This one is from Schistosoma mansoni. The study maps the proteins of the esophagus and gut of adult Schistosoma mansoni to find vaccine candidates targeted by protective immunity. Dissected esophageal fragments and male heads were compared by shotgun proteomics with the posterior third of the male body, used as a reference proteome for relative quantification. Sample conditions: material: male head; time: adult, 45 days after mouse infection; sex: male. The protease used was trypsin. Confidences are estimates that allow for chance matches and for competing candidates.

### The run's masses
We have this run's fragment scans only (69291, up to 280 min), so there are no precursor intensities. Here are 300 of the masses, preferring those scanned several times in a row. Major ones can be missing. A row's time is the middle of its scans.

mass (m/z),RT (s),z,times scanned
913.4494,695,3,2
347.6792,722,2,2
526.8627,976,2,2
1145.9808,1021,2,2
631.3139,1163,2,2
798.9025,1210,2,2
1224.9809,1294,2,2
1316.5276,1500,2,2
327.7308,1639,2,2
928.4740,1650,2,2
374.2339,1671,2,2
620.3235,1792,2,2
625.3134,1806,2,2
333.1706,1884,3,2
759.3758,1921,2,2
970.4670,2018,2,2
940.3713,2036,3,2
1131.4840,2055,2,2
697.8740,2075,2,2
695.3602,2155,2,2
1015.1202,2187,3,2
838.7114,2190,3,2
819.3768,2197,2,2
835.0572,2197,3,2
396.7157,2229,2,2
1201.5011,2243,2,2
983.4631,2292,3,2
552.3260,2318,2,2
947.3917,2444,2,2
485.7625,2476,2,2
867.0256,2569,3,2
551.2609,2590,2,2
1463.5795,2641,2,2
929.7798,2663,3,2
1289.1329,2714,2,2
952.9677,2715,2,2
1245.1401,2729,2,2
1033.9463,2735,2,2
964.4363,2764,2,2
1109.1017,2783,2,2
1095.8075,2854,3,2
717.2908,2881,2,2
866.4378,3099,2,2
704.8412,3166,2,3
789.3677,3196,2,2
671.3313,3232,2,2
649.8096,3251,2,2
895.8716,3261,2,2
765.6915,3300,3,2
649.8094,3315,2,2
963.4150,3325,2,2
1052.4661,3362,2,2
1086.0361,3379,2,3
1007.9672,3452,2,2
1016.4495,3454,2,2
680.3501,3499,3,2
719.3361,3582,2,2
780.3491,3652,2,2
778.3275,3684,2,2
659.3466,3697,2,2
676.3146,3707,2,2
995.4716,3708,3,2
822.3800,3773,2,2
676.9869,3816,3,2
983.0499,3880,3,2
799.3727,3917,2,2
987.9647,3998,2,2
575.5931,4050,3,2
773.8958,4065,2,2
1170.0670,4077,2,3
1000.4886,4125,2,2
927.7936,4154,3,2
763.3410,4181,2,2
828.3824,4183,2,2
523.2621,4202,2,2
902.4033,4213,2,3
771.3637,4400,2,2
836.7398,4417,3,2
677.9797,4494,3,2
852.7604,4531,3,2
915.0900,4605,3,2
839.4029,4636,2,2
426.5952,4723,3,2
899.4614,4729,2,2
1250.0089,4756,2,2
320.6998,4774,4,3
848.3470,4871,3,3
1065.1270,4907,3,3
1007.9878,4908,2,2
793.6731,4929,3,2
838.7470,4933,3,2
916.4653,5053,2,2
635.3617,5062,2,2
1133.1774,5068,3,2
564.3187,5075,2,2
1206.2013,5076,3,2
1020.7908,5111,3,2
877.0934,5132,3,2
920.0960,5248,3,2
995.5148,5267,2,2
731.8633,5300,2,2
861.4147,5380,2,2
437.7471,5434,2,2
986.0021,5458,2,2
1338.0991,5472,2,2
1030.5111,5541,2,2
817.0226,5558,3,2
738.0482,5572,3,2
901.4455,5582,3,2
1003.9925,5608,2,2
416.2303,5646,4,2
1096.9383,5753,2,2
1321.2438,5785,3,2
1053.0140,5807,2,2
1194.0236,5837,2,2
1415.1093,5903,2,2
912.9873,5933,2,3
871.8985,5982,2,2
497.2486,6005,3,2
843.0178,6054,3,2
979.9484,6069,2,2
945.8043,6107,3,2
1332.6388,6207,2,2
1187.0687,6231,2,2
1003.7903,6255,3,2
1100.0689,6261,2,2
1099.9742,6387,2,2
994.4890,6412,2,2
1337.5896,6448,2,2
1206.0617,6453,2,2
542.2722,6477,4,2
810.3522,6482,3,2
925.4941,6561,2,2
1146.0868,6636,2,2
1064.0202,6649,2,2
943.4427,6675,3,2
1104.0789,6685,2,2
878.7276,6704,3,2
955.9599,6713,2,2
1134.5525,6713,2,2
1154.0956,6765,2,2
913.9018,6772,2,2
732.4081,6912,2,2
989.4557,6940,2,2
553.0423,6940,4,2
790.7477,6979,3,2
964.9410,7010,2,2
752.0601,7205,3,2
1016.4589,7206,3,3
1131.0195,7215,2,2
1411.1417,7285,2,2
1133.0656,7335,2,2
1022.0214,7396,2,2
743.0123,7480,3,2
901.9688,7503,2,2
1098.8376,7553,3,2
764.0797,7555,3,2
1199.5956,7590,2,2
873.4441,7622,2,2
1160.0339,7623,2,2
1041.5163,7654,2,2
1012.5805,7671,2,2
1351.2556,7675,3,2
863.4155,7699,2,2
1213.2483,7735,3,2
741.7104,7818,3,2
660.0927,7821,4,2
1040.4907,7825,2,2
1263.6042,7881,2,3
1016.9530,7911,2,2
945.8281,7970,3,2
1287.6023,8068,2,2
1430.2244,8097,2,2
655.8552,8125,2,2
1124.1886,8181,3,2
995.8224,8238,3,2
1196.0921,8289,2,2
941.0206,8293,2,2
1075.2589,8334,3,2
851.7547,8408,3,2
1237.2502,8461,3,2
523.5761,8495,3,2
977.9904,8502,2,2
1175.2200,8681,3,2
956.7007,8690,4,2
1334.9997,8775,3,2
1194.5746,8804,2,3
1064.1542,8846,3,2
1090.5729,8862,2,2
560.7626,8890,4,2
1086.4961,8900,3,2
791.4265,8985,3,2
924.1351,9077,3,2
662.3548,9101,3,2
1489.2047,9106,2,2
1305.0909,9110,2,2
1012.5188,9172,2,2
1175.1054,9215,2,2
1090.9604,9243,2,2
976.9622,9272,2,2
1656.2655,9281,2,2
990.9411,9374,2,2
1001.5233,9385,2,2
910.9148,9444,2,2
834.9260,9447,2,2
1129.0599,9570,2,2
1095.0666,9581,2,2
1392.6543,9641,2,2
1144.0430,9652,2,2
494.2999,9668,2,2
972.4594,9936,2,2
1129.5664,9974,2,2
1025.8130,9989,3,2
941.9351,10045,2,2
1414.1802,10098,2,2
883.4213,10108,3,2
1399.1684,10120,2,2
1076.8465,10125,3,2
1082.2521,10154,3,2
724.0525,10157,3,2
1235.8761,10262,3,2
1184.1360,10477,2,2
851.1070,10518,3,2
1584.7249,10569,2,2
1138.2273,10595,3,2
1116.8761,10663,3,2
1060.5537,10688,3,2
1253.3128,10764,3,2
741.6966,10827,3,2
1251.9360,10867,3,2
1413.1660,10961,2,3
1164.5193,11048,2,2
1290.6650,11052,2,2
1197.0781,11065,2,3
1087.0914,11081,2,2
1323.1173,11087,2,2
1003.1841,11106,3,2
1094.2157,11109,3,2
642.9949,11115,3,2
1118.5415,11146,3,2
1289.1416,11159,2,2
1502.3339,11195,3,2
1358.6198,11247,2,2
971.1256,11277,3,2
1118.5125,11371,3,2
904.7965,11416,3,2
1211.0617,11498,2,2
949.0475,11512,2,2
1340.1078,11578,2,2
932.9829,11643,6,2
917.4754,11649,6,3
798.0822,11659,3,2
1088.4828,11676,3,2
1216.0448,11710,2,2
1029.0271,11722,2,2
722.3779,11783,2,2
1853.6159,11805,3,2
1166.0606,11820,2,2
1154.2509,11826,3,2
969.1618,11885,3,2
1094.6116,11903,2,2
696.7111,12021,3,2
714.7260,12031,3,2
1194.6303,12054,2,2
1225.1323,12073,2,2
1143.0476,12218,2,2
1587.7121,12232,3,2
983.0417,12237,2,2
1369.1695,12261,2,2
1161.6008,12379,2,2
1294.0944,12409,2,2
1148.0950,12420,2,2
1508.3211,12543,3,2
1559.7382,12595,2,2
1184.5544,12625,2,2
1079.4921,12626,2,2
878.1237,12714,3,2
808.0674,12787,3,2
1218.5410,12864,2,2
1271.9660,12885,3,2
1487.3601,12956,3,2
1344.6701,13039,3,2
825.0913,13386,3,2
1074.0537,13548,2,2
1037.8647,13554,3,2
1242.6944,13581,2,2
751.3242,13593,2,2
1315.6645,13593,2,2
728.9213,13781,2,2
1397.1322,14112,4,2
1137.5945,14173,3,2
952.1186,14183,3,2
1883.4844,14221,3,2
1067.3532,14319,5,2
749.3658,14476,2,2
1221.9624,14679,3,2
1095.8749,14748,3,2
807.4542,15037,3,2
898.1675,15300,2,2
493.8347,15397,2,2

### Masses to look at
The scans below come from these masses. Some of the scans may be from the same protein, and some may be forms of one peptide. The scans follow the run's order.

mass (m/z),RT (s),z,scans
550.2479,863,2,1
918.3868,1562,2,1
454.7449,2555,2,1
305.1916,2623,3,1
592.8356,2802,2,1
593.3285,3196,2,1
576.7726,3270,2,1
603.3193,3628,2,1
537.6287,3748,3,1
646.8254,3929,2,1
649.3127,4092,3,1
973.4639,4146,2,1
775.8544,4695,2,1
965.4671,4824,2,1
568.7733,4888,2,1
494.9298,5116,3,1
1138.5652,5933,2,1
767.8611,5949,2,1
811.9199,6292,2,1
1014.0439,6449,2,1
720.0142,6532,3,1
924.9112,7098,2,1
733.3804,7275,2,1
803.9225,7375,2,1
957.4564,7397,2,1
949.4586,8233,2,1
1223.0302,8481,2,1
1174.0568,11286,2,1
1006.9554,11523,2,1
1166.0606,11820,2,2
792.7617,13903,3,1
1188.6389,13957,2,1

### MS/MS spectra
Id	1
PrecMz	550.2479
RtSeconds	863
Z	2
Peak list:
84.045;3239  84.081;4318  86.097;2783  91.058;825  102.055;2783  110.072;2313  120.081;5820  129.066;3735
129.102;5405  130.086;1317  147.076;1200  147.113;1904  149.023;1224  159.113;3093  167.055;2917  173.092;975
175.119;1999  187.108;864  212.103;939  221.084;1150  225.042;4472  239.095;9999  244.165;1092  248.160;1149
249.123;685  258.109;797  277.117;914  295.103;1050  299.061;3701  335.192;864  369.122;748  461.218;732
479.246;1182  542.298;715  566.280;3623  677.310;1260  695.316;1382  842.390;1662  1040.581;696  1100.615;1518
Putative peptide: EQFESGSSTK
How sure: confident, 99%
Peak annotations: {"120.081": "imm. F", "129.102": "y1-H2O", "84.081": "imm. K-NH3", "566.280": "y6", "84.045": "imm. E-H2O", "102.055": "a1", "147.113": "y1", "842.390": "y8", "695.316": "y7", "130.086": "y1-NH3", "677.310": "y7-H2O", "479.246": "y5", "248.160": "y2", "335.192": "y3", "258.109": "b2"}

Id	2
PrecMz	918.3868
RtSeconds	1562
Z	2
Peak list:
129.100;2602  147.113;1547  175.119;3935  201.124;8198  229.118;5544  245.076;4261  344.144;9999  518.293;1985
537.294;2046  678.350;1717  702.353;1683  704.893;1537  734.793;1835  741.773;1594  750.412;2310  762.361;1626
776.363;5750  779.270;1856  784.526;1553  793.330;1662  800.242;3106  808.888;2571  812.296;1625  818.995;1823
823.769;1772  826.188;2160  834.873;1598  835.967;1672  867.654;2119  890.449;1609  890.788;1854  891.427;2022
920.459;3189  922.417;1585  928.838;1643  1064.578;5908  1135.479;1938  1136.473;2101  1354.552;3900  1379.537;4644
Putative peptide: VEDLDEDEEDENKEK
How sure: confident, 99%
Peak annotations: {"344.144": "b3", "201.124": "a2", "229.118": "b2", "1379.537": "y11", "1136.473": "y9 isotope", "518.293": "y4", "1135.479": "y9", "762.361": "y6", "147.113": "y1"}

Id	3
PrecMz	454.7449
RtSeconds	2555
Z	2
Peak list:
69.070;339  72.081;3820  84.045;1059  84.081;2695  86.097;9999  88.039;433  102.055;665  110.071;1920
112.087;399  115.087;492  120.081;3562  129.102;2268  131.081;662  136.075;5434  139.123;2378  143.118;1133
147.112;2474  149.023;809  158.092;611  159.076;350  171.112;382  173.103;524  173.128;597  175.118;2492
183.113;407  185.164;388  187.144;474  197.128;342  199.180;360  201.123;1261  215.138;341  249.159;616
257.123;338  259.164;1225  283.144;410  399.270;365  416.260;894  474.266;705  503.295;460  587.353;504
Putative peptide: SAYLIADR
How sure: possible, 55%
Lower-ranked matches: none of these, possible, 45%
Peak annotations: {"86.097": "imm. L/I", "136.075": "imm. Y", "175.118": "y1", "474.266": "y4", "131.081": "a2", "158.092": "y1-NH3", "587.353": "y5", "88.039": "imm. D", "112.087": "imm. R-NH3", "159.076": "b2"}

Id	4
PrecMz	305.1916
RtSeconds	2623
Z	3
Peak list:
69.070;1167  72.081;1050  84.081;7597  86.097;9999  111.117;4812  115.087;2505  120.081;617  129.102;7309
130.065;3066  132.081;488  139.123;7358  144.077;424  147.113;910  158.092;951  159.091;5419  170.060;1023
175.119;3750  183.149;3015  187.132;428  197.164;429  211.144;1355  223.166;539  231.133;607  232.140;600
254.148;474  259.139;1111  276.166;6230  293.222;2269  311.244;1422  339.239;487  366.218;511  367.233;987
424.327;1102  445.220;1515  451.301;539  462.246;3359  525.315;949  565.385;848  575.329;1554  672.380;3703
Putative peptide: LKPLWTR
How sure: confident, 99%
Peak annotations: {"86.097": "imm. L/I", "84.081": "imm. K-NH3", "276.166": "y2", "159.091": "imm. W", "175.119": "y1", "672.380": "y5", "462.246": "y3", "183.149": "internal PL-CO", "575.329": "y4", "445.220": "y3-NH3", "311.244": "a3", "211.144": "internal PL", "259.139": "y2-NH3", "158.092": "y1-NH3", "525.315": "internal KPLW", "339.239": "b3"}

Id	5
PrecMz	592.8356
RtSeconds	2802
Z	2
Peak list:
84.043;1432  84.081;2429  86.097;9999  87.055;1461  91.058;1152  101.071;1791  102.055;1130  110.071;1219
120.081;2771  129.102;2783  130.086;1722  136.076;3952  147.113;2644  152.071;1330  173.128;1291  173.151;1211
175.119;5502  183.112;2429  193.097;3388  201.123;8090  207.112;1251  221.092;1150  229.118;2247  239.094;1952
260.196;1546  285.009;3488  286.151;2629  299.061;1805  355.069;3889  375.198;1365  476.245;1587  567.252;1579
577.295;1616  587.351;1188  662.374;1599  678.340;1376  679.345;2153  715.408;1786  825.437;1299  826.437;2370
Putative peptide: EVLQQNNVLK
How sure: confident, 99%
Peak annotations: {"86.097": "imm. L/I", "201.123": "a2", "129.102": "y1-H2O", "147.113": "y1", "84.081": "imm. K-NH3", "826.437": "y7-NH3", "229.118": "b2", "101.071": "imm. Q", "715.408": "y6", "130.086": "y1-NH3", "260.196": "y2", "87.055": "imm. N", "587.351": "y5", "102.055": "a1"}

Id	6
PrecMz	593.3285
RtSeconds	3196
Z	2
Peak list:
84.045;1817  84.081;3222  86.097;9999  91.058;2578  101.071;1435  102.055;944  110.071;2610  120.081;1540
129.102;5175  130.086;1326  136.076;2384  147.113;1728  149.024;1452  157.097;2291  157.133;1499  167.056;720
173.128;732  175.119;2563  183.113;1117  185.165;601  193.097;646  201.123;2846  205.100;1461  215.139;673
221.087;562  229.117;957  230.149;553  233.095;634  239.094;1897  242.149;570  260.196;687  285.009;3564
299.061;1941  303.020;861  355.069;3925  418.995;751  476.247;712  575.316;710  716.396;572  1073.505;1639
Putative peptide: EVLQQN[Deamidated]NVLK
How sure: unlikely, 30%
Lower-ranked matches: EVLQQNN[Deamidated]VLK, unlikely, 25%; EVLQQ[Deamidated]NNVLK, unlikely, 10%; none of these, unlikely, 35%
Peak annotations for the first candidate: {"86.097": "imm. L/I", "129.102": "y1-H2O", "84.081": "imm. K-NH3", "201.123": "a2", "84.045": "imm. E-H2O", "147.113": "y1", "101.071": "imm. Q", "130.086": "y1-NH3", "229.117": "b2", "102.055": "a1", "260.196": "y2", "716.396": "y6"}

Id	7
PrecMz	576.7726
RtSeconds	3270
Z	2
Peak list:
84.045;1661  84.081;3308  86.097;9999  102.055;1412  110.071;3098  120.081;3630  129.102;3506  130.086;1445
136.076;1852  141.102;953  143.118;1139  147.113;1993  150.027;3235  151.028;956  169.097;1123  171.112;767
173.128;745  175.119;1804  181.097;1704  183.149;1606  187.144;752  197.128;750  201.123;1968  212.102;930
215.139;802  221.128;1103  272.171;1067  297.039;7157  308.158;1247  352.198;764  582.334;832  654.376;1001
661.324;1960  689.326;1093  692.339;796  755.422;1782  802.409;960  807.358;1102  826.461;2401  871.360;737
Putative peptide: APIDM[Oxidation]FEGTR
How sure: probable, 90%
Peak annotations: {"86.097": "imm. L/I", "120.081": "imm. F", "175.119": "y1", "84.045": "imm. E-H2O", "102.055": "imm. E", "169.097": "b2", "807.358": "y7-CH4SO", "141.102": "a2", "692.339": "y6-CH4SO", "871.360": "y7"}

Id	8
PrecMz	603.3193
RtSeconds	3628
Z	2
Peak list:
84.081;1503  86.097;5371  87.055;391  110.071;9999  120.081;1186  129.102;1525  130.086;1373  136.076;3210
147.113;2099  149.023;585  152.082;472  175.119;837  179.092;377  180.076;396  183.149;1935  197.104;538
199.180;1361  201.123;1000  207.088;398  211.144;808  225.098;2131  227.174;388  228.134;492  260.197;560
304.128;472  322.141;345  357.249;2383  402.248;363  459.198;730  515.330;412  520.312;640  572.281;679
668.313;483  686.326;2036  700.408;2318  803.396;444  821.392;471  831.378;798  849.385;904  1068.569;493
Putative peptide: HSSFINYPIK
How sure: confident, 99%
Peak annotations: {"110.071": "imm. H", "86.097": "imm. L/I", "136.076": "imm. Y", "357.249": "y3", "225.098": "b2", "147.113": "y1", "686.326": "b6", "183.149": "internal PI-CO", "129.102": "y1-H2O", "84.081": "imm. K-NH3", "130.086": "y1-NH3", "120.081": "imm. F", "849.385": "b7", "211.144": "internal PI", "831.378": "b7-H2O", "459.198": "b4", "572.281": "b5", "520.312": "y4", "260.197": "y2", "197.104": "a2", "1068.569": "y9", "228.134": "internal IN", "668.313": "b6-H2O", "304.128": "internal SSF-H2O", "821.392": "a7", "207.088": "b2-H2O", "87.055": "imm. N", "322.141": "internal SSF"}

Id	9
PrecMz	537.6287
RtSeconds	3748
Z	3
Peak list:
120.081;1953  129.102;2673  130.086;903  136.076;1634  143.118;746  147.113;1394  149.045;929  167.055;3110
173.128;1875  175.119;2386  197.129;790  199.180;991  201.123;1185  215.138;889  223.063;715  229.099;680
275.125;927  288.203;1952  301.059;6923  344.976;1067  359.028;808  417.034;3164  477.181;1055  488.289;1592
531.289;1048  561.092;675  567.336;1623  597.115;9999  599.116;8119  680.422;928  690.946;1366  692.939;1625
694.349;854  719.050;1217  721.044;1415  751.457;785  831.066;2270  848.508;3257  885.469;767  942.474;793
Putative peptide: KQLELNPYHPMIK
How sure: probable, 90%
Peak annotations: {"129.102": "y1-H2O", "120.081": "b2-H2O 2+", "136.076": "imm. Y", "488.289": "y4", "147.113": "y1", "130.086": "y1-NH3", "885.469": "y7"}

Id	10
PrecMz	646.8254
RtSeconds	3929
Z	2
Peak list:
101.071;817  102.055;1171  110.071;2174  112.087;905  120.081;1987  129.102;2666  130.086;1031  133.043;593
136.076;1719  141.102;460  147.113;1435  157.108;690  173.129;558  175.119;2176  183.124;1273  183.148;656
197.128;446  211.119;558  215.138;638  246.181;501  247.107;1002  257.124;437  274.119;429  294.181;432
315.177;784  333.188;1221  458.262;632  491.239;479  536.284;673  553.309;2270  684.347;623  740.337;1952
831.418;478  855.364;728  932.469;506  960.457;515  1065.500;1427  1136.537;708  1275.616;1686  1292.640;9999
Putative peptide: RAPIDMFEGTR
How sure: confident, 99%
Peak annotations: {"1292.640": "precursor", "553.309": "b5", "175.119": "y1", "120.081": "imm. F", "740.337": "y6", "1065.500": "y9", "333.188": "y3", "102.055": "imm. E", "112.087": "imm. R-NH3", "315.177": "y3-H2O", "855.364": "y7", "1136.537": "y10", "157.108": "y1-H2O", "536.284": "b5-NH3", "684.347": "b6", "211.119": "b2-NH3", "960.457": "b8", "932.469": "a8", "831.418": "b7"}

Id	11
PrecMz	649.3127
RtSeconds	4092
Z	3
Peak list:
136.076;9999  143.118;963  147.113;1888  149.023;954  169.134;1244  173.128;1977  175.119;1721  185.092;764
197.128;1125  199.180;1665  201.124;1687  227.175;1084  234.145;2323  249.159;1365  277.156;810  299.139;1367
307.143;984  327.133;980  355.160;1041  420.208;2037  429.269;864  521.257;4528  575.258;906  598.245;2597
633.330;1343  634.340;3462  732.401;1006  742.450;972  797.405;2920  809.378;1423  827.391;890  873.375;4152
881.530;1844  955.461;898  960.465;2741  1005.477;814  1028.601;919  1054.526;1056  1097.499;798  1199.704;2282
Putative peptide: M[Oxidation]KPEQQDIYYITGESK
How sure: confident, 99%
Peak annotations: {"136.076": "imm. Y", "521.257": "y5", "873.375": "b7", "634.340": "y6", "797.405": "y7", "960.465": "y8", "598.245": "internal PEQQD", "234.145": "y2", "420.208": "y4", "147.113": "y1", "809.378": "b7-CH4SO", "299.139": "internal YY-CO", "249.159": "internal IY-CO", "355.160": "internal PEQ", "327.133": "internal YY", "827.391": "y14-NH3 2+", "277.156": "internal IY"}

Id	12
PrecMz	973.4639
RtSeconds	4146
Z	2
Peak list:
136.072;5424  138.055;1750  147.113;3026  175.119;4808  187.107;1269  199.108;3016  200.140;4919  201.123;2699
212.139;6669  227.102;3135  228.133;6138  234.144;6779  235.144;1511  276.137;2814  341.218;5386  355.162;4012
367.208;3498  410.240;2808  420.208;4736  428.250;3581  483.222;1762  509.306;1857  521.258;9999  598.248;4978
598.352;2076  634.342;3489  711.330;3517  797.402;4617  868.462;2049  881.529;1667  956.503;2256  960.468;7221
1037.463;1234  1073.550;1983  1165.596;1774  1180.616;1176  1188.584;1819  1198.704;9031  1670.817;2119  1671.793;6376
The same neutral mass as scan 11, at another charge. The peaks in common include that scan's y1, y2, y4, y5, y6, y7 and y8.
Putative peptide: M[Oxidation]KPEQQDIYYITGESK
How sure: confident, 99%
Peak annotations: {"521.258": "y5", "960.468": "y8", "234.144": "y2", "212.139": "b2-CH4SO", "598.248": "internal PEQQD", "420.208": "y4", "797.402": "y7", "355.162": "internal PEQ", "711.330": "internal PEQQDI", "634.342": "y6", "147.113": "y1", "276.137": "b2", "1073.550": "y9", "1188.584": "y10", "483.222": "internal PEQQ"}

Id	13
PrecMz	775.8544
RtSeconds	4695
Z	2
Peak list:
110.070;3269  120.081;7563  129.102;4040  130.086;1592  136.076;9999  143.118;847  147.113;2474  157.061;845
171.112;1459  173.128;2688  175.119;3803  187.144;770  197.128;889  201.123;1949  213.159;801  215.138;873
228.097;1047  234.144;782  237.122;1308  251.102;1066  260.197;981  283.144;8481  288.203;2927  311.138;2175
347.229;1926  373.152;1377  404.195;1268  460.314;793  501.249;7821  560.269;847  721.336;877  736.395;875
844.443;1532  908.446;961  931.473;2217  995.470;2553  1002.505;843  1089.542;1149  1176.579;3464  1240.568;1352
Putative peptide: FYSSASGDEM[Oxidation]ISLK
How sure: confident, 99%
Peak annotations: {"136.076": "imm. Y", "283.144": "a2", "120.081": "imm. F", "129.102": "y1-H2O", "1176.579": "y12-CH4SO", "173.128": "internal IS-CO", "995.470": "y9", "147.113": "y1", "931.473": "y9-CH4SO", "311.138": "b2", "201.123": "internal IS", "347.229": "y3", "130.086": "y1-NH3", "844.443": "y8-CH4SO", "1240.568": "y12", "1089.542": "y11-CH4SO", "251.102": "internal YS", "260.197": "y2", "908.446": "y8", "736.395": "y6", "1002.505": "y10-CH4SO", "460.314": "y4"}

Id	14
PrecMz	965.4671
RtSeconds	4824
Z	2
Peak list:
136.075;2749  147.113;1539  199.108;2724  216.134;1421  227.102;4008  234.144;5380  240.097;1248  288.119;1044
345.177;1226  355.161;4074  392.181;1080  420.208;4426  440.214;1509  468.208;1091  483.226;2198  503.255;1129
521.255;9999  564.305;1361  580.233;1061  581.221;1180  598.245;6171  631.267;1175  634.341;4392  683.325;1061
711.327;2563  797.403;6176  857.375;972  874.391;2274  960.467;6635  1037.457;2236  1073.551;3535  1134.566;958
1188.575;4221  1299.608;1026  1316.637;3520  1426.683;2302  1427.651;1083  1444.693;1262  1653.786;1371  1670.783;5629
Relative to scan 12, the neutral mass is about 15.99 Da lighter. The peaks in common include that scan's y2, y4, y5, y6, y7, y8, y9 and y10.
Putative peptide: MKPEQQDIYYITGESK
How sure: confident, 99%
Peak annotations: {"521.255": "y5", "960.467": "y8", "797.403": "y7", "598.245": "internal PEQQD", "1670.783": "y14", "234.144": "y2", "420.208": "y4", "634.341": "y6", "1188.575": "y10", "355.161": "internal PEQ", "227.102": "internal PE", "1073.551": "y9", "1316.637": "y11", "136.075": "imm. Y", "199.108": "internal PE-CO", "711.327": "internal PEQQDI", "1426.683": "y12-H2O", "147.113": "y1", "440.214": "internal IYY", "216.134": "y2-H2O", "1444.693": "y12", "345.177": "y3-H2O", "392.181": "internal DIY", "288.119": "internal TGE", "1299.608": "y11-NH3", "857.375": "b7"}

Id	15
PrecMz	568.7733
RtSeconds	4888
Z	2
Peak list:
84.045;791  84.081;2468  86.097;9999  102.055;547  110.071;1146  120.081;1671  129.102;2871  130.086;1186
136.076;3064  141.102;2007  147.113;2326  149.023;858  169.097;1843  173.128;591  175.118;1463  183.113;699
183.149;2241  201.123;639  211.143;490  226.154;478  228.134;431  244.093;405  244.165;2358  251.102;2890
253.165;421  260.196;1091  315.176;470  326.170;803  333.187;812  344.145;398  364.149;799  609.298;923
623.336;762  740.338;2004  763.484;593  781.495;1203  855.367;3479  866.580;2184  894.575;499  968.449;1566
Against scan 7, this peptide measures about 16.00 Da lighter. Recurring here: that scan's b2 and y1. Moved by the same mass: scan 7's y7 to 855.367.
Putative peptide: APIDMFEGTR
How sure: confident, 99%
Peak annotations: {"86.097": "imm. L/I", "855.367": "y7", "183.149": "internal PI-CO", "141.102": "a2", "740.338": "y6", "169.097": "b2", "120.081": "imm. F", "968.449": "y8", "175.118": "y1", "609.298": "y5", "333.187": "y3", "326.170": "internal PID", "84.045": "imm. E-H2O", "102.055": "imm. E", "211.143": "internal PI", "315.176": "y3-H2O"}

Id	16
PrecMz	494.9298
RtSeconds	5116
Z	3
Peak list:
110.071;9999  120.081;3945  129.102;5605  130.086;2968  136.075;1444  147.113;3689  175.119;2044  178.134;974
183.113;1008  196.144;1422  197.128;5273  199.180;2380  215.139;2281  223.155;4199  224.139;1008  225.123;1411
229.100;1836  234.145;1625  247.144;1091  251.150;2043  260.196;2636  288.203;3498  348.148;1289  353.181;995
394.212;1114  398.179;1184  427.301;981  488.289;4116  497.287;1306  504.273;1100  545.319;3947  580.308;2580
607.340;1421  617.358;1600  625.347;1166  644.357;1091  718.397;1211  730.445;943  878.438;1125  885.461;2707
Relative to scan 9, this peptide measures about 128.10 Da lighter. The peaks in common include scan 9's y1, y4 and y7.
Putative peptide: QLELNPYHPMIK
How sure: probable, 90%
Peak annotations: {"110.071": "imm. H", "129.102": "y1-H2O", "488.289": "y4", "147.113": "y1", "130.086": "y1-NH3", "885.461": "y7", "260.196": "y2", "580.308": "b5-H2O", "136.075": "imm. Y", "225.123": "b2-NH3", "398.179": "internal PYH", "625.347": "y5", "224.139": "b2-H2O", "353.181": "b3-H2O"}

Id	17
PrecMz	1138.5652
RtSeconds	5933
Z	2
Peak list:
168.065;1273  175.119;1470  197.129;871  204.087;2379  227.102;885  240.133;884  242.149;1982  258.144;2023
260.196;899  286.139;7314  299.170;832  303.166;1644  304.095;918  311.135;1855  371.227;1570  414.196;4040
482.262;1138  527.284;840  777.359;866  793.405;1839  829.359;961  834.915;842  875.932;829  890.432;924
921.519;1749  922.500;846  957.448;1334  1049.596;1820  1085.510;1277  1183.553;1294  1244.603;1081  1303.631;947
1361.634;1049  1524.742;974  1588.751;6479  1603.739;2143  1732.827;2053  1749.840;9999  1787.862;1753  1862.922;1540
Putative peptide: DGLQLPESEEEKKQFEELK
How sure: probable, 90%
Peak annotations: {"1749.840": "y14", "286.139": "b3", "414.196": "b4", "1732.827": "y14-NH3", "258.144": "a3", "242.149": "internal LQ", "793.405": "y6", "1049.596": "y8", "371.227": "y3-H2O", "1862.922": "y15", "260.196": "y2", "227.102": "internal PE", "527.284": "b5", "299.170": "internal GLQ"}

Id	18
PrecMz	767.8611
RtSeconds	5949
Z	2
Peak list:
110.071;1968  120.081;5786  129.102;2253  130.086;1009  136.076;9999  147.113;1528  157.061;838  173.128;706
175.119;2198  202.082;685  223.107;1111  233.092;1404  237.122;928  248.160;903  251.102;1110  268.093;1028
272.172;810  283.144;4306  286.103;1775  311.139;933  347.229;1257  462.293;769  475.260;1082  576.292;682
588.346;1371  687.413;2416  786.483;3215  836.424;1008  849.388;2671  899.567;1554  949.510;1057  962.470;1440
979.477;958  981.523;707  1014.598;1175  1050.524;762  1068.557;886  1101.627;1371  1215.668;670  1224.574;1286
Against scan 13, this peptide measures about 15.99 Da lighter. Shared peaks include that scan's b2, y1 and y3. Shifted by that mass: scan 13's y9 to 979.477, y12 to 1224.574.
Putative peptide: FYSSASGDEMISLK
How sure: probable, 90%
Peak annotations: {"136.076": "imm. Y", "120.081": "imm. F", "283.144": "a2", "129.102": "y1-H2O", "147.113": "y1", "233.092": "internal YS-H2O", "1224.574": "y12", "347.229": "y3", "223.107": "internal YS-CO", "251.102": "internal YS", "130.086": "y1-NH3", "979.477": "y9", "311.139": "b2"}

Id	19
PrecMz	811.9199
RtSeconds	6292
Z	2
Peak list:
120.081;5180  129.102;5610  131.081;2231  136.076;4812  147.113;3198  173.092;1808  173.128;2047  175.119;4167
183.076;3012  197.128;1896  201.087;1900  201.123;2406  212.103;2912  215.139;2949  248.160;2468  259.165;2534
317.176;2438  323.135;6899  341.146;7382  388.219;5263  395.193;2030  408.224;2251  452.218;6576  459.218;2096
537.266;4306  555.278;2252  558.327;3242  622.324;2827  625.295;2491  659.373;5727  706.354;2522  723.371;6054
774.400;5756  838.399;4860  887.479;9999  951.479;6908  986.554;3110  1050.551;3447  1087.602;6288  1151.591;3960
Putative peptide: EAGTLTVLDTGIGM[Oxidation]TK
How sure: confident, 99%
Peak annotations: {"887.479": "y9-CH4SO", "341.146": "b4-H2O", "951.479": "y9", "452.218": "y4", "1087.602": "y11-CH4SO", "723.371": "y7", "774.400": "y8-CH4SO", "659.373": "y7-CH4SO", "129.102": "y1-H2O", "388.219": "y4-CH4SO", "838.399": "y8", "1151.591": "y11", "1050.551": "y10", "558.327": "y6-CH4SO", "147.113": "y1", "986.554": "y10-CH4SO", "183.076": "b2-H2O", "622.324": "y6", "706.354": "y7-NH3", "248.160": "y2", "555.278": "b6-H2O", "395.193": "y3", "201.087": "b2", "173.092": "a2"}

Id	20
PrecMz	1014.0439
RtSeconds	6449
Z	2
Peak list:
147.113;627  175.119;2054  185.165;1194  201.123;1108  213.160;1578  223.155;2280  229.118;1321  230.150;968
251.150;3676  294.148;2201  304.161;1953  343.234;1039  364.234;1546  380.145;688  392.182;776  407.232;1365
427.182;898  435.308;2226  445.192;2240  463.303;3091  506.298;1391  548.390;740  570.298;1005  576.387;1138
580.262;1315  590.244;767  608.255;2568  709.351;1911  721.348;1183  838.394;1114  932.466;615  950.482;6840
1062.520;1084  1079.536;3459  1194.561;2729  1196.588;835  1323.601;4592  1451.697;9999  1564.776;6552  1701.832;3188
Putative peptide: VILHLKEDQLEYLEER
How sure: confident, 99%
Peak annotations: {"1451.697": "y11", "1564.776": "y12", "1323.601": "y10", "251.150": "internal LH", "1079.536": "y8", "1701.832": "y13", "463.303": "b4", "1194.561": "y9", "223.155": "internal LH-CO", "435.308": "a4", "175.119": "y1", "304.161": "y2", "709.351": "y5", "213.160": "b2", "364.234": "internal ILH", "185.165": "a2", "576.387": "b5", "838.394": "y6", "548.390": "a5"}

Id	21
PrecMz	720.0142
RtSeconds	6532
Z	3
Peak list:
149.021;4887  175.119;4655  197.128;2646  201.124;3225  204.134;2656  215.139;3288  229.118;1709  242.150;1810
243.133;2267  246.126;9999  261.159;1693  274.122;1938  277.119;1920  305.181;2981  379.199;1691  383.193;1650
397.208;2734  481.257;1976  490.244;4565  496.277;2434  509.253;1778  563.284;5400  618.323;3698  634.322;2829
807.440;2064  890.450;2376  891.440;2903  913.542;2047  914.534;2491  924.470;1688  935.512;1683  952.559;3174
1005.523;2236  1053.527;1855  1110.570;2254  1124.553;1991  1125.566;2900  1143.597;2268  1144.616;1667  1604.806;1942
Putative peptide: C[Carbamidomethyl]IELFEEIAEDKENYKK
How sure: probable, 90%
Peak annotations: {"246.126": "a2", "1124.553": "y9", "274.122": "b2", "1053.527": "y8", "924.470": "y7"}

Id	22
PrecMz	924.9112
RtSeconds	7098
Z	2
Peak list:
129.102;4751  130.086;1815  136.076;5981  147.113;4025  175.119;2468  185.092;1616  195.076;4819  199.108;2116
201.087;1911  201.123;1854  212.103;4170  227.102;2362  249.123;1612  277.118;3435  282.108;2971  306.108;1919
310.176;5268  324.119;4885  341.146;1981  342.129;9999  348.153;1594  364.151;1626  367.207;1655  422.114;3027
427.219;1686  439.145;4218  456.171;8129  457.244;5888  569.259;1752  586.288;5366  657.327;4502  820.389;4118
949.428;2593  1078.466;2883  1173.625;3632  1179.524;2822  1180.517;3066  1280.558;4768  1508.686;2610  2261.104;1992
Putative peptide: NPEDITTEEYAEFYK
How sure: confident, 99%
Peak annotations: {"342.129": "internal PED", "456.171": "b4", "136.076": "imm. Y", "457.244": "y3", "586.288": "y4", "310.176": "y2", "324.119": "b3-NH3", "195.076": "b2-NH3", "1280.558": "y10", "129.102": "y1-H2O", "657.327": "y5", "439.145": "b4-NH3", "212.103": "b2", "820.389": "y6", "147.113": "y1", "277.118": "internal EF", "1180.517": "y9 isotope", "1078.466": "y8", "1179.524": "y9", "1508.686": "y12", "949.428": "y7", "227.102": "internal PE", "199.108": "internal PE-CO", "341.146": "b3", "201.087": "internal AE", "130.086": "y1-NH3", "569.259": "b5", "364.151": "internal EYA", "249.123": "internal EF-CO", "348.153": "internal AEF"}

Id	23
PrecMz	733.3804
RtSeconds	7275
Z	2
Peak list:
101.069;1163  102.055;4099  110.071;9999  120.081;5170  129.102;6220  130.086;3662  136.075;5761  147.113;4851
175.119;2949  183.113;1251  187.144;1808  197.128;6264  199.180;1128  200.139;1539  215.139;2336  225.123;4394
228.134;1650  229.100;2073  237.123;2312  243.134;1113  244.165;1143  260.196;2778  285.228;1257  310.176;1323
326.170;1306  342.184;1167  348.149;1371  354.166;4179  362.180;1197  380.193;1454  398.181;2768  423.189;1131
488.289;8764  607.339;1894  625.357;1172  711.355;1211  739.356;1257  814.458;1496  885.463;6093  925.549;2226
Against scan 16, this peptide measures about 17.02 Da lighter. The peaks in common include that scan's y1, y2, y4 and y7.
Putative peptide: [Gln->pyro-Glu]-QLELNPYHPMIK
How sure: confident, 99%
Peak annotations: {"110.071": "imm. H", "488.289": "y4", "197.128": "a2", "129.102": "y1-H2O", "885.463": "y7", "136.075": "imm. Y", "147.113": "y1", "225.123": "b2", "354.166": "b3", "102.055": "imm. E", "130.086": "y1-NH3", "260.196": "y2", "398.181": "internal PYH", "215.139": "internal LE-CO", "229.100": "internal PM", "228.134": "internal LN", "200.139": "internal LN-CO", "326.170": "a3", "739.356": "internal PYHPMI", "342.184": "internal PMI", "243.134": "internal LE"}

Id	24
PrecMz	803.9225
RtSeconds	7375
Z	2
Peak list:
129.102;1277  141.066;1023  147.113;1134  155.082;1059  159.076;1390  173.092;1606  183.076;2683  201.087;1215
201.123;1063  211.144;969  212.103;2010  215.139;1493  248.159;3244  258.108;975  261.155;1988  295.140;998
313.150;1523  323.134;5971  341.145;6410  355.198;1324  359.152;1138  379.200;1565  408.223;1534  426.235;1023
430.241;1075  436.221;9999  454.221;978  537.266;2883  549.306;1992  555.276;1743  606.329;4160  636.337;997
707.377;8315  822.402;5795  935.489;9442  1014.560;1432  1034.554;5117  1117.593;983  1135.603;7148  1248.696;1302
Compared with scan 19, the neutral mass is about 15.99 Da lighter. Recurring here: that scan's b2, y1 and y2. Moved by the same mass: that scan's y3 to 379.200, y4 to 436.221, y6 to 606.329, y7 to 707.377, y8 to 822.402.
Putative peptide: EAGTLTVLDTGIGMTK
How sure: confident, 99%
Peak annotations: {"436.221": "y4", "935.489": "y9", "707.377": "y7", "1135.603": "y11", "341.145": "b4-H2O", "822.402": "y8", "1034.554": "y10", "606.329": "y6", "248.159": "y2", "183.076": "b2-H2O", "549.306": "y5", "555.276": "b6-H2O", "173.092": "a2", "379.200": "y3", "215.139": "internal TL", "159.076": "internal GT", "1248.696": "y12", "129.102": "y1-H2O", "201.087": "b2", "359.152": "b4", "147.113": "y1", "201.123": "internal TV", "141.066": "internal GT-H2O", "1117.593": "y11-H2O", "258.108": "b3"}

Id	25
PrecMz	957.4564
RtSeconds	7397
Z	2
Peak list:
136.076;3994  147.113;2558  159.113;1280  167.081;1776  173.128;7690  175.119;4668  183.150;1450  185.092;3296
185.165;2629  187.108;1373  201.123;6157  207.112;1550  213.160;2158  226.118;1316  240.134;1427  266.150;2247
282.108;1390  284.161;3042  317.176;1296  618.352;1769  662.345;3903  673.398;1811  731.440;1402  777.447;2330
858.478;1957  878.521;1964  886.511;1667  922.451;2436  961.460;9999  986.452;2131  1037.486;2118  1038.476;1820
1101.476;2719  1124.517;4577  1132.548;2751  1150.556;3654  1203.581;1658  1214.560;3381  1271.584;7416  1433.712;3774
Putative peptide: SLTDPSVLDTGEEM[Oxidation]YIK
How sure: probable, 90%
Peak annotations: {"173.128": "a2", "201.123": "b2", "136.076": "imm. Y", "1433.712": "y13-CH4SO", "1150.556": "y10-CH4SO", "1214.560": "y10", "284.161": "b3-H2O", "1101.476": "y9", "147.113": "y1", "922.451": "y8-CH4SO", "986.452": "y8"}

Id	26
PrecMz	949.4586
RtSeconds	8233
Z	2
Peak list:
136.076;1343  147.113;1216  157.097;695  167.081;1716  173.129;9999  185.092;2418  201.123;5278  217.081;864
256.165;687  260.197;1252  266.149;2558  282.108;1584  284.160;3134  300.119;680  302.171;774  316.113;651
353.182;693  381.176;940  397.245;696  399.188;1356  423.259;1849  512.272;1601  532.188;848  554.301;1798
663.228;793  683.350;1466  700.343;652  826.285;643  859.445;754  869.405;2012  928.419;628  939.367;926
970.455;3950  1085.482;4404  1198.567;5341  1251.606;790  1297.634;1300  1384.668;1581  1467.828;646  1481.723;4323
Against scan 25, this peptide measures about 16.00 Da lighter. Recurring here: that scan's b2 and y1. Shifted by that mass: scan 25's y8 to 970.455, y9 to 1085.482, y10 to 1198.567.
Putative peptide: SLTDPSVLDTGEEMYIK
How sure: confident, 99%
Peak annotations: {"173.129": "a2", "1198.567": "y10", "201.123": "b2", "1085.482": "y9", "1481.723": "y13", "970.455": "y8", "284.160": "b3-H2O", "185.092": "internal PS", "869.405": "y7", "423.259": "y3", "554.301": "y4", "167.081": "internal PS-H2O", "512.272": "internal PSVLD", "282.108": "internal DPS-H2O", "1384.668": "y12", "683.350": "y5", "399.188": "b4-H2O", "136.076": "imm. Y", "1297.634": "y11", "260.197": "y2", "147.113": "y1", "217.081": "internal TD", "302.171": "b3", "397.245": "internal PSVL", "157.097": "internal PS-CO", "300.119": "internal DPS", "316.113": "internal GEE"}

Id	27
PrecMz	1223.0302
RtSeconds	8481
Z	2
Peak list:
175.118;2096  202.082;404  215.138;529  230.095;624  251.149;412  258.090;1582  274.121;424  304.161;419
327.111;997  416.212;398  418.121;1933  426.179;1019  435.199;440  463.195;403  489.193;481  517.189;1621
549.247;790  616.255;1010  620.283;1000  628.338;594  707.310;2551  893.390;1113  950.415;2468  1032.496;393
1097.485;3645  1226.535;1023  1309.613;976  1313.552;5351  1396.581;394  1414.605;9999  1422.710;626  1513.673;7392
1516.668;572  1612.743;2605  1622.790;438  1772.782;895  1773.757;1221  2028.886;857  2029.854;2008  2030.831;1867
Putative peptide: LTNSPC[Carbamidomethyl]C[Carbamidomethyl]VVTSEFGWSANMER
How sure: confident, 99%
Peak annotations: {"1414.605": "y12", "1513.673": "y13", "1313.552": "y11", "1097.485": "y9", "1612.743": "y14", "707.310": "y6", "950.415": "y8", "175.118": "y1", "2029.854": "y17", "418.121": "internal PC[Carbamidomethyl]C[Carbamidomethyl]", "517.189": "internal PC[Carbamidomethyl]C[Carbamidomethyl]V", "258.090": "internal PC[Carbamidomethyl]", "893.390": "y7", "1226.535": "y10", "616.255": "internal PC[Carbamidomethyl]C[Carbamidomethyl]VV", "620.283": "y5", "1772.782": "y15", "549.247": "y4", "230.095": "internal PC[Carbamidomethyl]-CO", "215.138": "b2", "435.199": "y3", "274.121": "internal WS", "304.161": "y2", "202.082": "internal NS", "416.212": "b4", "1396.581": "y12-H2O"}

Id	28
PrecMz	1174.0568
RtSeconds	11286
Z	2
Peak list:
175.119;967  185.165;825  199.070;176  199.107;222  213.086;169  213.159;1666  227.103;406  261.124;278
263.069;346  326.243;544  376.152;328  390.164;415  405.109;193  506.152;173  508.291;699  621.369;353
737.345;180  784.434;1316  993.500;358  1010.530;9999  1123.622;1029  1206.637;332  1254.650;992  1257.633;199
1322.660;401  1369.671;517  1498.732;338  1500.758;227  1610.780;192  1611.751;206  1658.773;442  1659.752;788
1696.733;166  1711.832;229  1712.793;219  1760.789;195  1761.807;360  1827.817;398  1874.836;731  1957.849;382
Putative peptide: VLIM[Oxidation]DTC[Carbamidomethyl]EDMIPEYLSFVR
How sure: confident, 99%
Peak annotations: {"1010.530": "y8", "213.159": "b2", "784.434": "y6", "1123.622": "y9", "1254.650": "y10", "175.119": "y1", "185.165": "a2", "1874.836": "y15", "508.291": "y4", "326.243": "b3", "1369.671": "y11", "1658.773": "y13", "390.164": "internal PEY", "227.103": "internal PE", "993.500": "y8-NH3", "621.369": "y5", "263.069": "internal M[Oxidation]D", "1498.732": "y12", "376.152": "internal IM[Oxidation]D", "261.124": "internal IM[Oxidation]", "199.107": "internal PE-CO", "405.109": "internal C[Carbamidomethyl]ED", "737.345": "internal PEYLSF", "506.152": "internal DTC[Carbamidomethyl]E"}

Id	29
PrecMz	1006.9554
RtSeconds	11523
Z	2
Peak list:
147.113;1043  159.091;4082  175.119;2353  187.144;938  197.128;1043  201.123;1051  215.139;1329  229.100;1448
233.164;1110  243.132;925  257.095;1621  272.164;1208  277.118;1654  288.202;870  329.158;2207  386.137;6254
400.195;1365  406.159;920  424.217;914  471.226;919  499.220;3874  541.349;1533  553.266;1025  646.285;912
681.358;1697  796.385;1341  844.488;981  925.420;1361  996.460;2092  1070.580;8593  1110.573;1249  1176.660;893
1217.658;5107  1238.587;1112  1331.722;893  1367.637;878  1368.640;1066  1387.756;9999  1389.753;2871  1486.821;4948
Putative peptide: C[Pyro-carbamidomethyl]IELFEEIAEDKENYK
How sure: likely, 75%
Lower-ranked matches: none of these, unlikely, 25%
Peak annotations: {"386.137": "b3", "499.220": "b4", "996.460": "y8", "681.358": "y5", "257.095": "b2", "229.100": "a2", "925.420": "y7", "796.385": "y6", "1238.587": "y10", "1368.640": "y11 isotope", "147.113": "y1", "553.266": "y4", "406.159": "internal FEE", "471.226": "a4", "424.217": "y3", "646.285": "b5", "1367.637": "y11"}

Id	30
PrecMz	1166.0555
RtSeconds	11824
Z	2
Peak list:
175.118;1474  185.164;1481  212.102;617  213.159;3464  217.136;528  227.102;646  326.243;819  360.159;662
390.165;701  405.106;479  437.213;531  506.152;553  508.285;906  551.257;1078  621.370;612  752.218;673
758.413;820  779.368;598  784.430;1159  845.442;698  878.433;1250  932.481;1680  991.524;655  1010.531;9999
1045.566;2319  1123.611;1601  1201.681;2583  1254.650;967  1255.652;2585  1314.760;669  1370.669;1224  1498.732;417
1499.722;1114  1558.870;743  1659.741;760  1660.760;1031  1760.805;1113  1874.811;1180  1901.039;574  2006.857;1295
Relative to scan 28, the neutral mass is about 16.00 Da lighter. Recurring here: that scan's y4, y5, y6, y8, y9, y10, y12 and y15.
Putative peptide: VLIMDTC[Carbamidomethyl]EDMIPEYLSFVR
How sure: confident, 99%
Peak annotations: {"1010.531": "y8", "213.159": "b2", "1123.611": "y9", "185.164": "a2", "175.118": "y1", "1874.811": "y15", "784.430": "y6", "1254.650": "y10", "508.285": "y4", "326.243": "b3", "390.165": "internal PEY", "360.159": "internal IMD", "227.102": "internal PE", "621.370": "y5", "506.152": "internal DTC[Carbamidomethyl]E", "405.106": "internal C[Carbamidomethyl]ED", "1498.732": "y12"}

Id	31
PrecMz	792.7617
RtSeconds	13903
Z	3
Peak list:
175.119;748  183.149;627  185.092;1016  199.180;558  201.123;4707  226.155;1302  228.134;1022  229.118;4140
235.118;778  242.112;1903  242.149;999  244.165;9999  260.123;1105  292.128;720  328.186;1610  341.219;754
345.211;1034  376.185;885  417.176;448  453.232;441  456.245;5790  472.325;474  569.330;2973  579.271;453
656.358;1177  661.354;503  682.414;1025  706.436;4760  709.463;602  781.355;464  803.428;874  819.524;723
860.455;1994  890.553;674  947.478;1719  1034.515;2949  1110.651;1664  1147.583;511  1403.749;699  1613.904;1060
Putative peptide: DLVQLLFDTALLSSGFSLPDPK
How sure: confident, 99%
Peak annotations: {"244.165": "y2", "456.245": "b4", "201.123": "a2", "229.118": "b2", "569.330": "b5", "1034.515": "y10", "860.455": "y8", "947.478": "y9", "328.186": "b3", "226.155": "y2-H2O", "656.358": "y6", "682.414": "b6", "228.134": "internal VQ", "242.149": "internal QL", "376.185": "internal LFD", "803.428": "y7", "341.219": "internal LVQ", "292.128": "internal SGF", "1147.583": "y11"}
Probably mixed in: TTGIVLDSGDGVTHTVPIYEGYALPHAILR (4+), giving y1 175.119, b3 260.123, y4 472.325, y6 706.436, y7 819.524, y8 890.553

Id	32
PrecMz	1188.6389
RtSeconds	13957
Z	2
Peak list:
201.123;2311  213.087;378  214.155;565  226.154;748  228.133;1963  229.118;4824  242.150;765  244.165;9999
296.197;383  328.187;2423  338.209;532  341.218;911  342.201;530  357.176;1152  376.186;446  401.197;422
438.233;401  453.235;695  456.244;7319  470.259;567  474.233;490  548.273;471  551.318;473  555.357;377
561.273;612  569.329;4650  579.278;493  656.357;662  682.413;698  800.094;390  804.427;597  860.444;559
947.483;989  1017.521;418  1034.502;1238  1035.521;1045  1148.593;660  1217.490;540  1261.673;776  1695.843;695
The same neutral mass as scan 31, in a different charge state. The peaks in common include scan 31's b3, b4, b5, b6, y2, y6, y8 and y9.
Putative peptide: DLVQLLFDTALLSSGFSLPDPK
How sure: probable, 90%
Peak annotations: {"244.165": "y2", "456.244": "b4", "229.118": "b2", "569.329": "b5", "328.187": "b3", "201.123": "a2", "228.133": "internal VQ", "947.483": "y9", "341.218": "internal LVQ", "242.150": "internal QL", "226.154": "y2-H2O", "682.413": "b6", "656.357": "y6", "214.155": "internal QL-CO", "860.444": "y8", "551.318": "b5-H2O", "376.186": "internal LFD", "438.233": "b4-H2O", "213.087": "internal PD"}

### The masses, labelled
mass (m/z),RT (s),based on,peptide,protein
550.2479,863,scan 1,EQFESGSSTK,Putative heat shock protein (A0A3Q0KHG3)
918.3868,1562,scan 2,VEDLDEDEEDENKEK,Putative heat shock protein (A0A3Q0KHG3)
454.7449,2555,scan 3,SAYLIADR (uncertain),"Putative heat shock protein (A0A3Q0KHG3), if the peptide is right"
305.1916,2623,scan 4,LKPLWTR,Putative heat shock protein (A0A3Q0KHG3)
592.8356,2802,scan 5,EVLQQNNVLK,Putative heat shock protein (A0A3Q0KHG3)
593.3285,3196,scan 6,EVLQQN[Deamidated]NVLK (only a guess),"Putative heat shock protein (A0A3Q0KHG3), if the peptide is right"
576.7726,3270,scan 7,APIDM[Oxidation]FEGTR,Putative heat shock protein (A0A3Q0KHG3)
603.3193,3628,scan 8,HSSFINYPIK,Putative heat shock protein (A0A3Q0KHG3)
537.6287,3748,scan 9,KQLELNPYHPMIK,Putative heat shock protein (A0A3Q0KHG3)
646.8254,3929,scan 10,RAPIDMFEGTR,Putative heat shock protein (A0A3Q0KHG3)
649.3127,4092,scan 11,M[Oxidation]KPEQQDIYYITGESK,Putative heat shock protein (A0A3Q0KHG3)
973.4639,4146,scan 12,M[Oxidation]KPEQQDIYYITGESK,Putative heat shock protein (A0A3Q0KHG3)
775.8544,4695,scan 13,FYSSASGDEM[Oxidation]ISLK,Putative heat shock protein (A0A3Q0KHG3)
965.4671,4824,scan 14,MKPEQQDIYYITGESK,Putative heat shock protein (A0A3Q0KHG3)
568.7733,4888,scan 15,APIDMFEGTR,Putative heat shock protein (A0A3Q0KHG3)
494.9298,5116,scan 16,QLELNPYHPMIK,Putative heat shock protein (A0A3Q0KHG3)
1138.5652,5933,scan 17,DGLQLPESEEEKKQFEELK,Putative heat shock protein (A0A3Q0KHG3)
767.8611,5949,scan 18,FYSSASGDEMISLK,Putative heat shock protein (A0A3Q0KHG3)
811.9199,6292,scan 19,EAGTLTVLDTGIGM[Oxidation]TK,Putative heat shock protein (A0A3Q0KHG3)
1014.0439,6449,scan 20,VILHLKEDQLEYLEER,Putative heat shock protein (A0A3Q0KHG3)
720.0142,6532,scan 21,C[Carbamidomethyl]IELFEEIAEDKENYKK,Putative heat shock protein (A0A3Q0KHG3)
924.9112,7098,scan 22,NPEDITTEEYAEFYK,Putative heat shock protein (A0A3Q0KHG3)
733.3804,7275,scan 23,[Gln->pyro-Glu]-QLELNPYHPMIK,Putative heat shock protein (A0A3Q0KHG3)
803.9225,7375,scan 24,EAGTLTVLDTGIGMTK,Putative heat shock protein (A0A3Q0KHG3)
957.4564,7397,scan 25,SLTDPSVLDTGEEM[Oxidation]YIK,Putative heat shock protein (A0A3Q0KHG3)
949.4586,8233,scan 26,SLTDPSVLDTGEEMYIK,Putative heat shock protein (A0A3Q0KHG3)
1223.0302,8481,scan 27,LTNSPC[Carbamidomethyl]C[Carbamidomethyl]VVTSEFGWSANMER,Putative heat shock protein (A0A3Q0KHG3)
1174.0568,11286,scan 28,VLIM[Oxidation]DTC[Carbamidomethyl]EDMIPEYLSFVR,Putative heat shock protein (A0A3Q0KHG3)
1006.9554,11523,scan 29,C[Pyro-carbamidomethyl]IELFEEIAEDKENYK (uncertain),"Putative heat shock protein (A0A3Q0KHG3), if the peptide is right"
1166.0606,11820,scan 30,VLIMDTC[Carbamidomethyl]EDMIPEYLSFVR,Putative heat shock protein (A0A3Q0KHG3)
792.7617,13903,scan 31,DLVQLLFDTALLSSGFSLPDPK,Putative heat shock protein (A0A3Q0KHG3)
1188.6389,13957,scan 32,DLVQLLFDTALLSSGFSLPDPK,Putative heat shock protein (A0A3Q0KHG3)

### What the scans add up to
- Scans 1, 2, 4, 5, 7, 8, 9, 10, 11, 12, 13, 14, 15, 16, 17, 18, 19, 20, 21, 22, 23, 24, 25, 26, 27, 28, 30, 31 and 32: 20 peptides of Putative heat shock protein (A0A3Q0KHG3). These scans cover residues 57-73, 79-94, 180-195, 204-213, 246-260, 279-300, 332-342, 355-373, 388-397, 407-423, 452-465, 471-486, 534-552, 579-599, 619-631, 635-644 and 648-669 of its 718 residues. Scans 3, 6 and 29 may belong here too.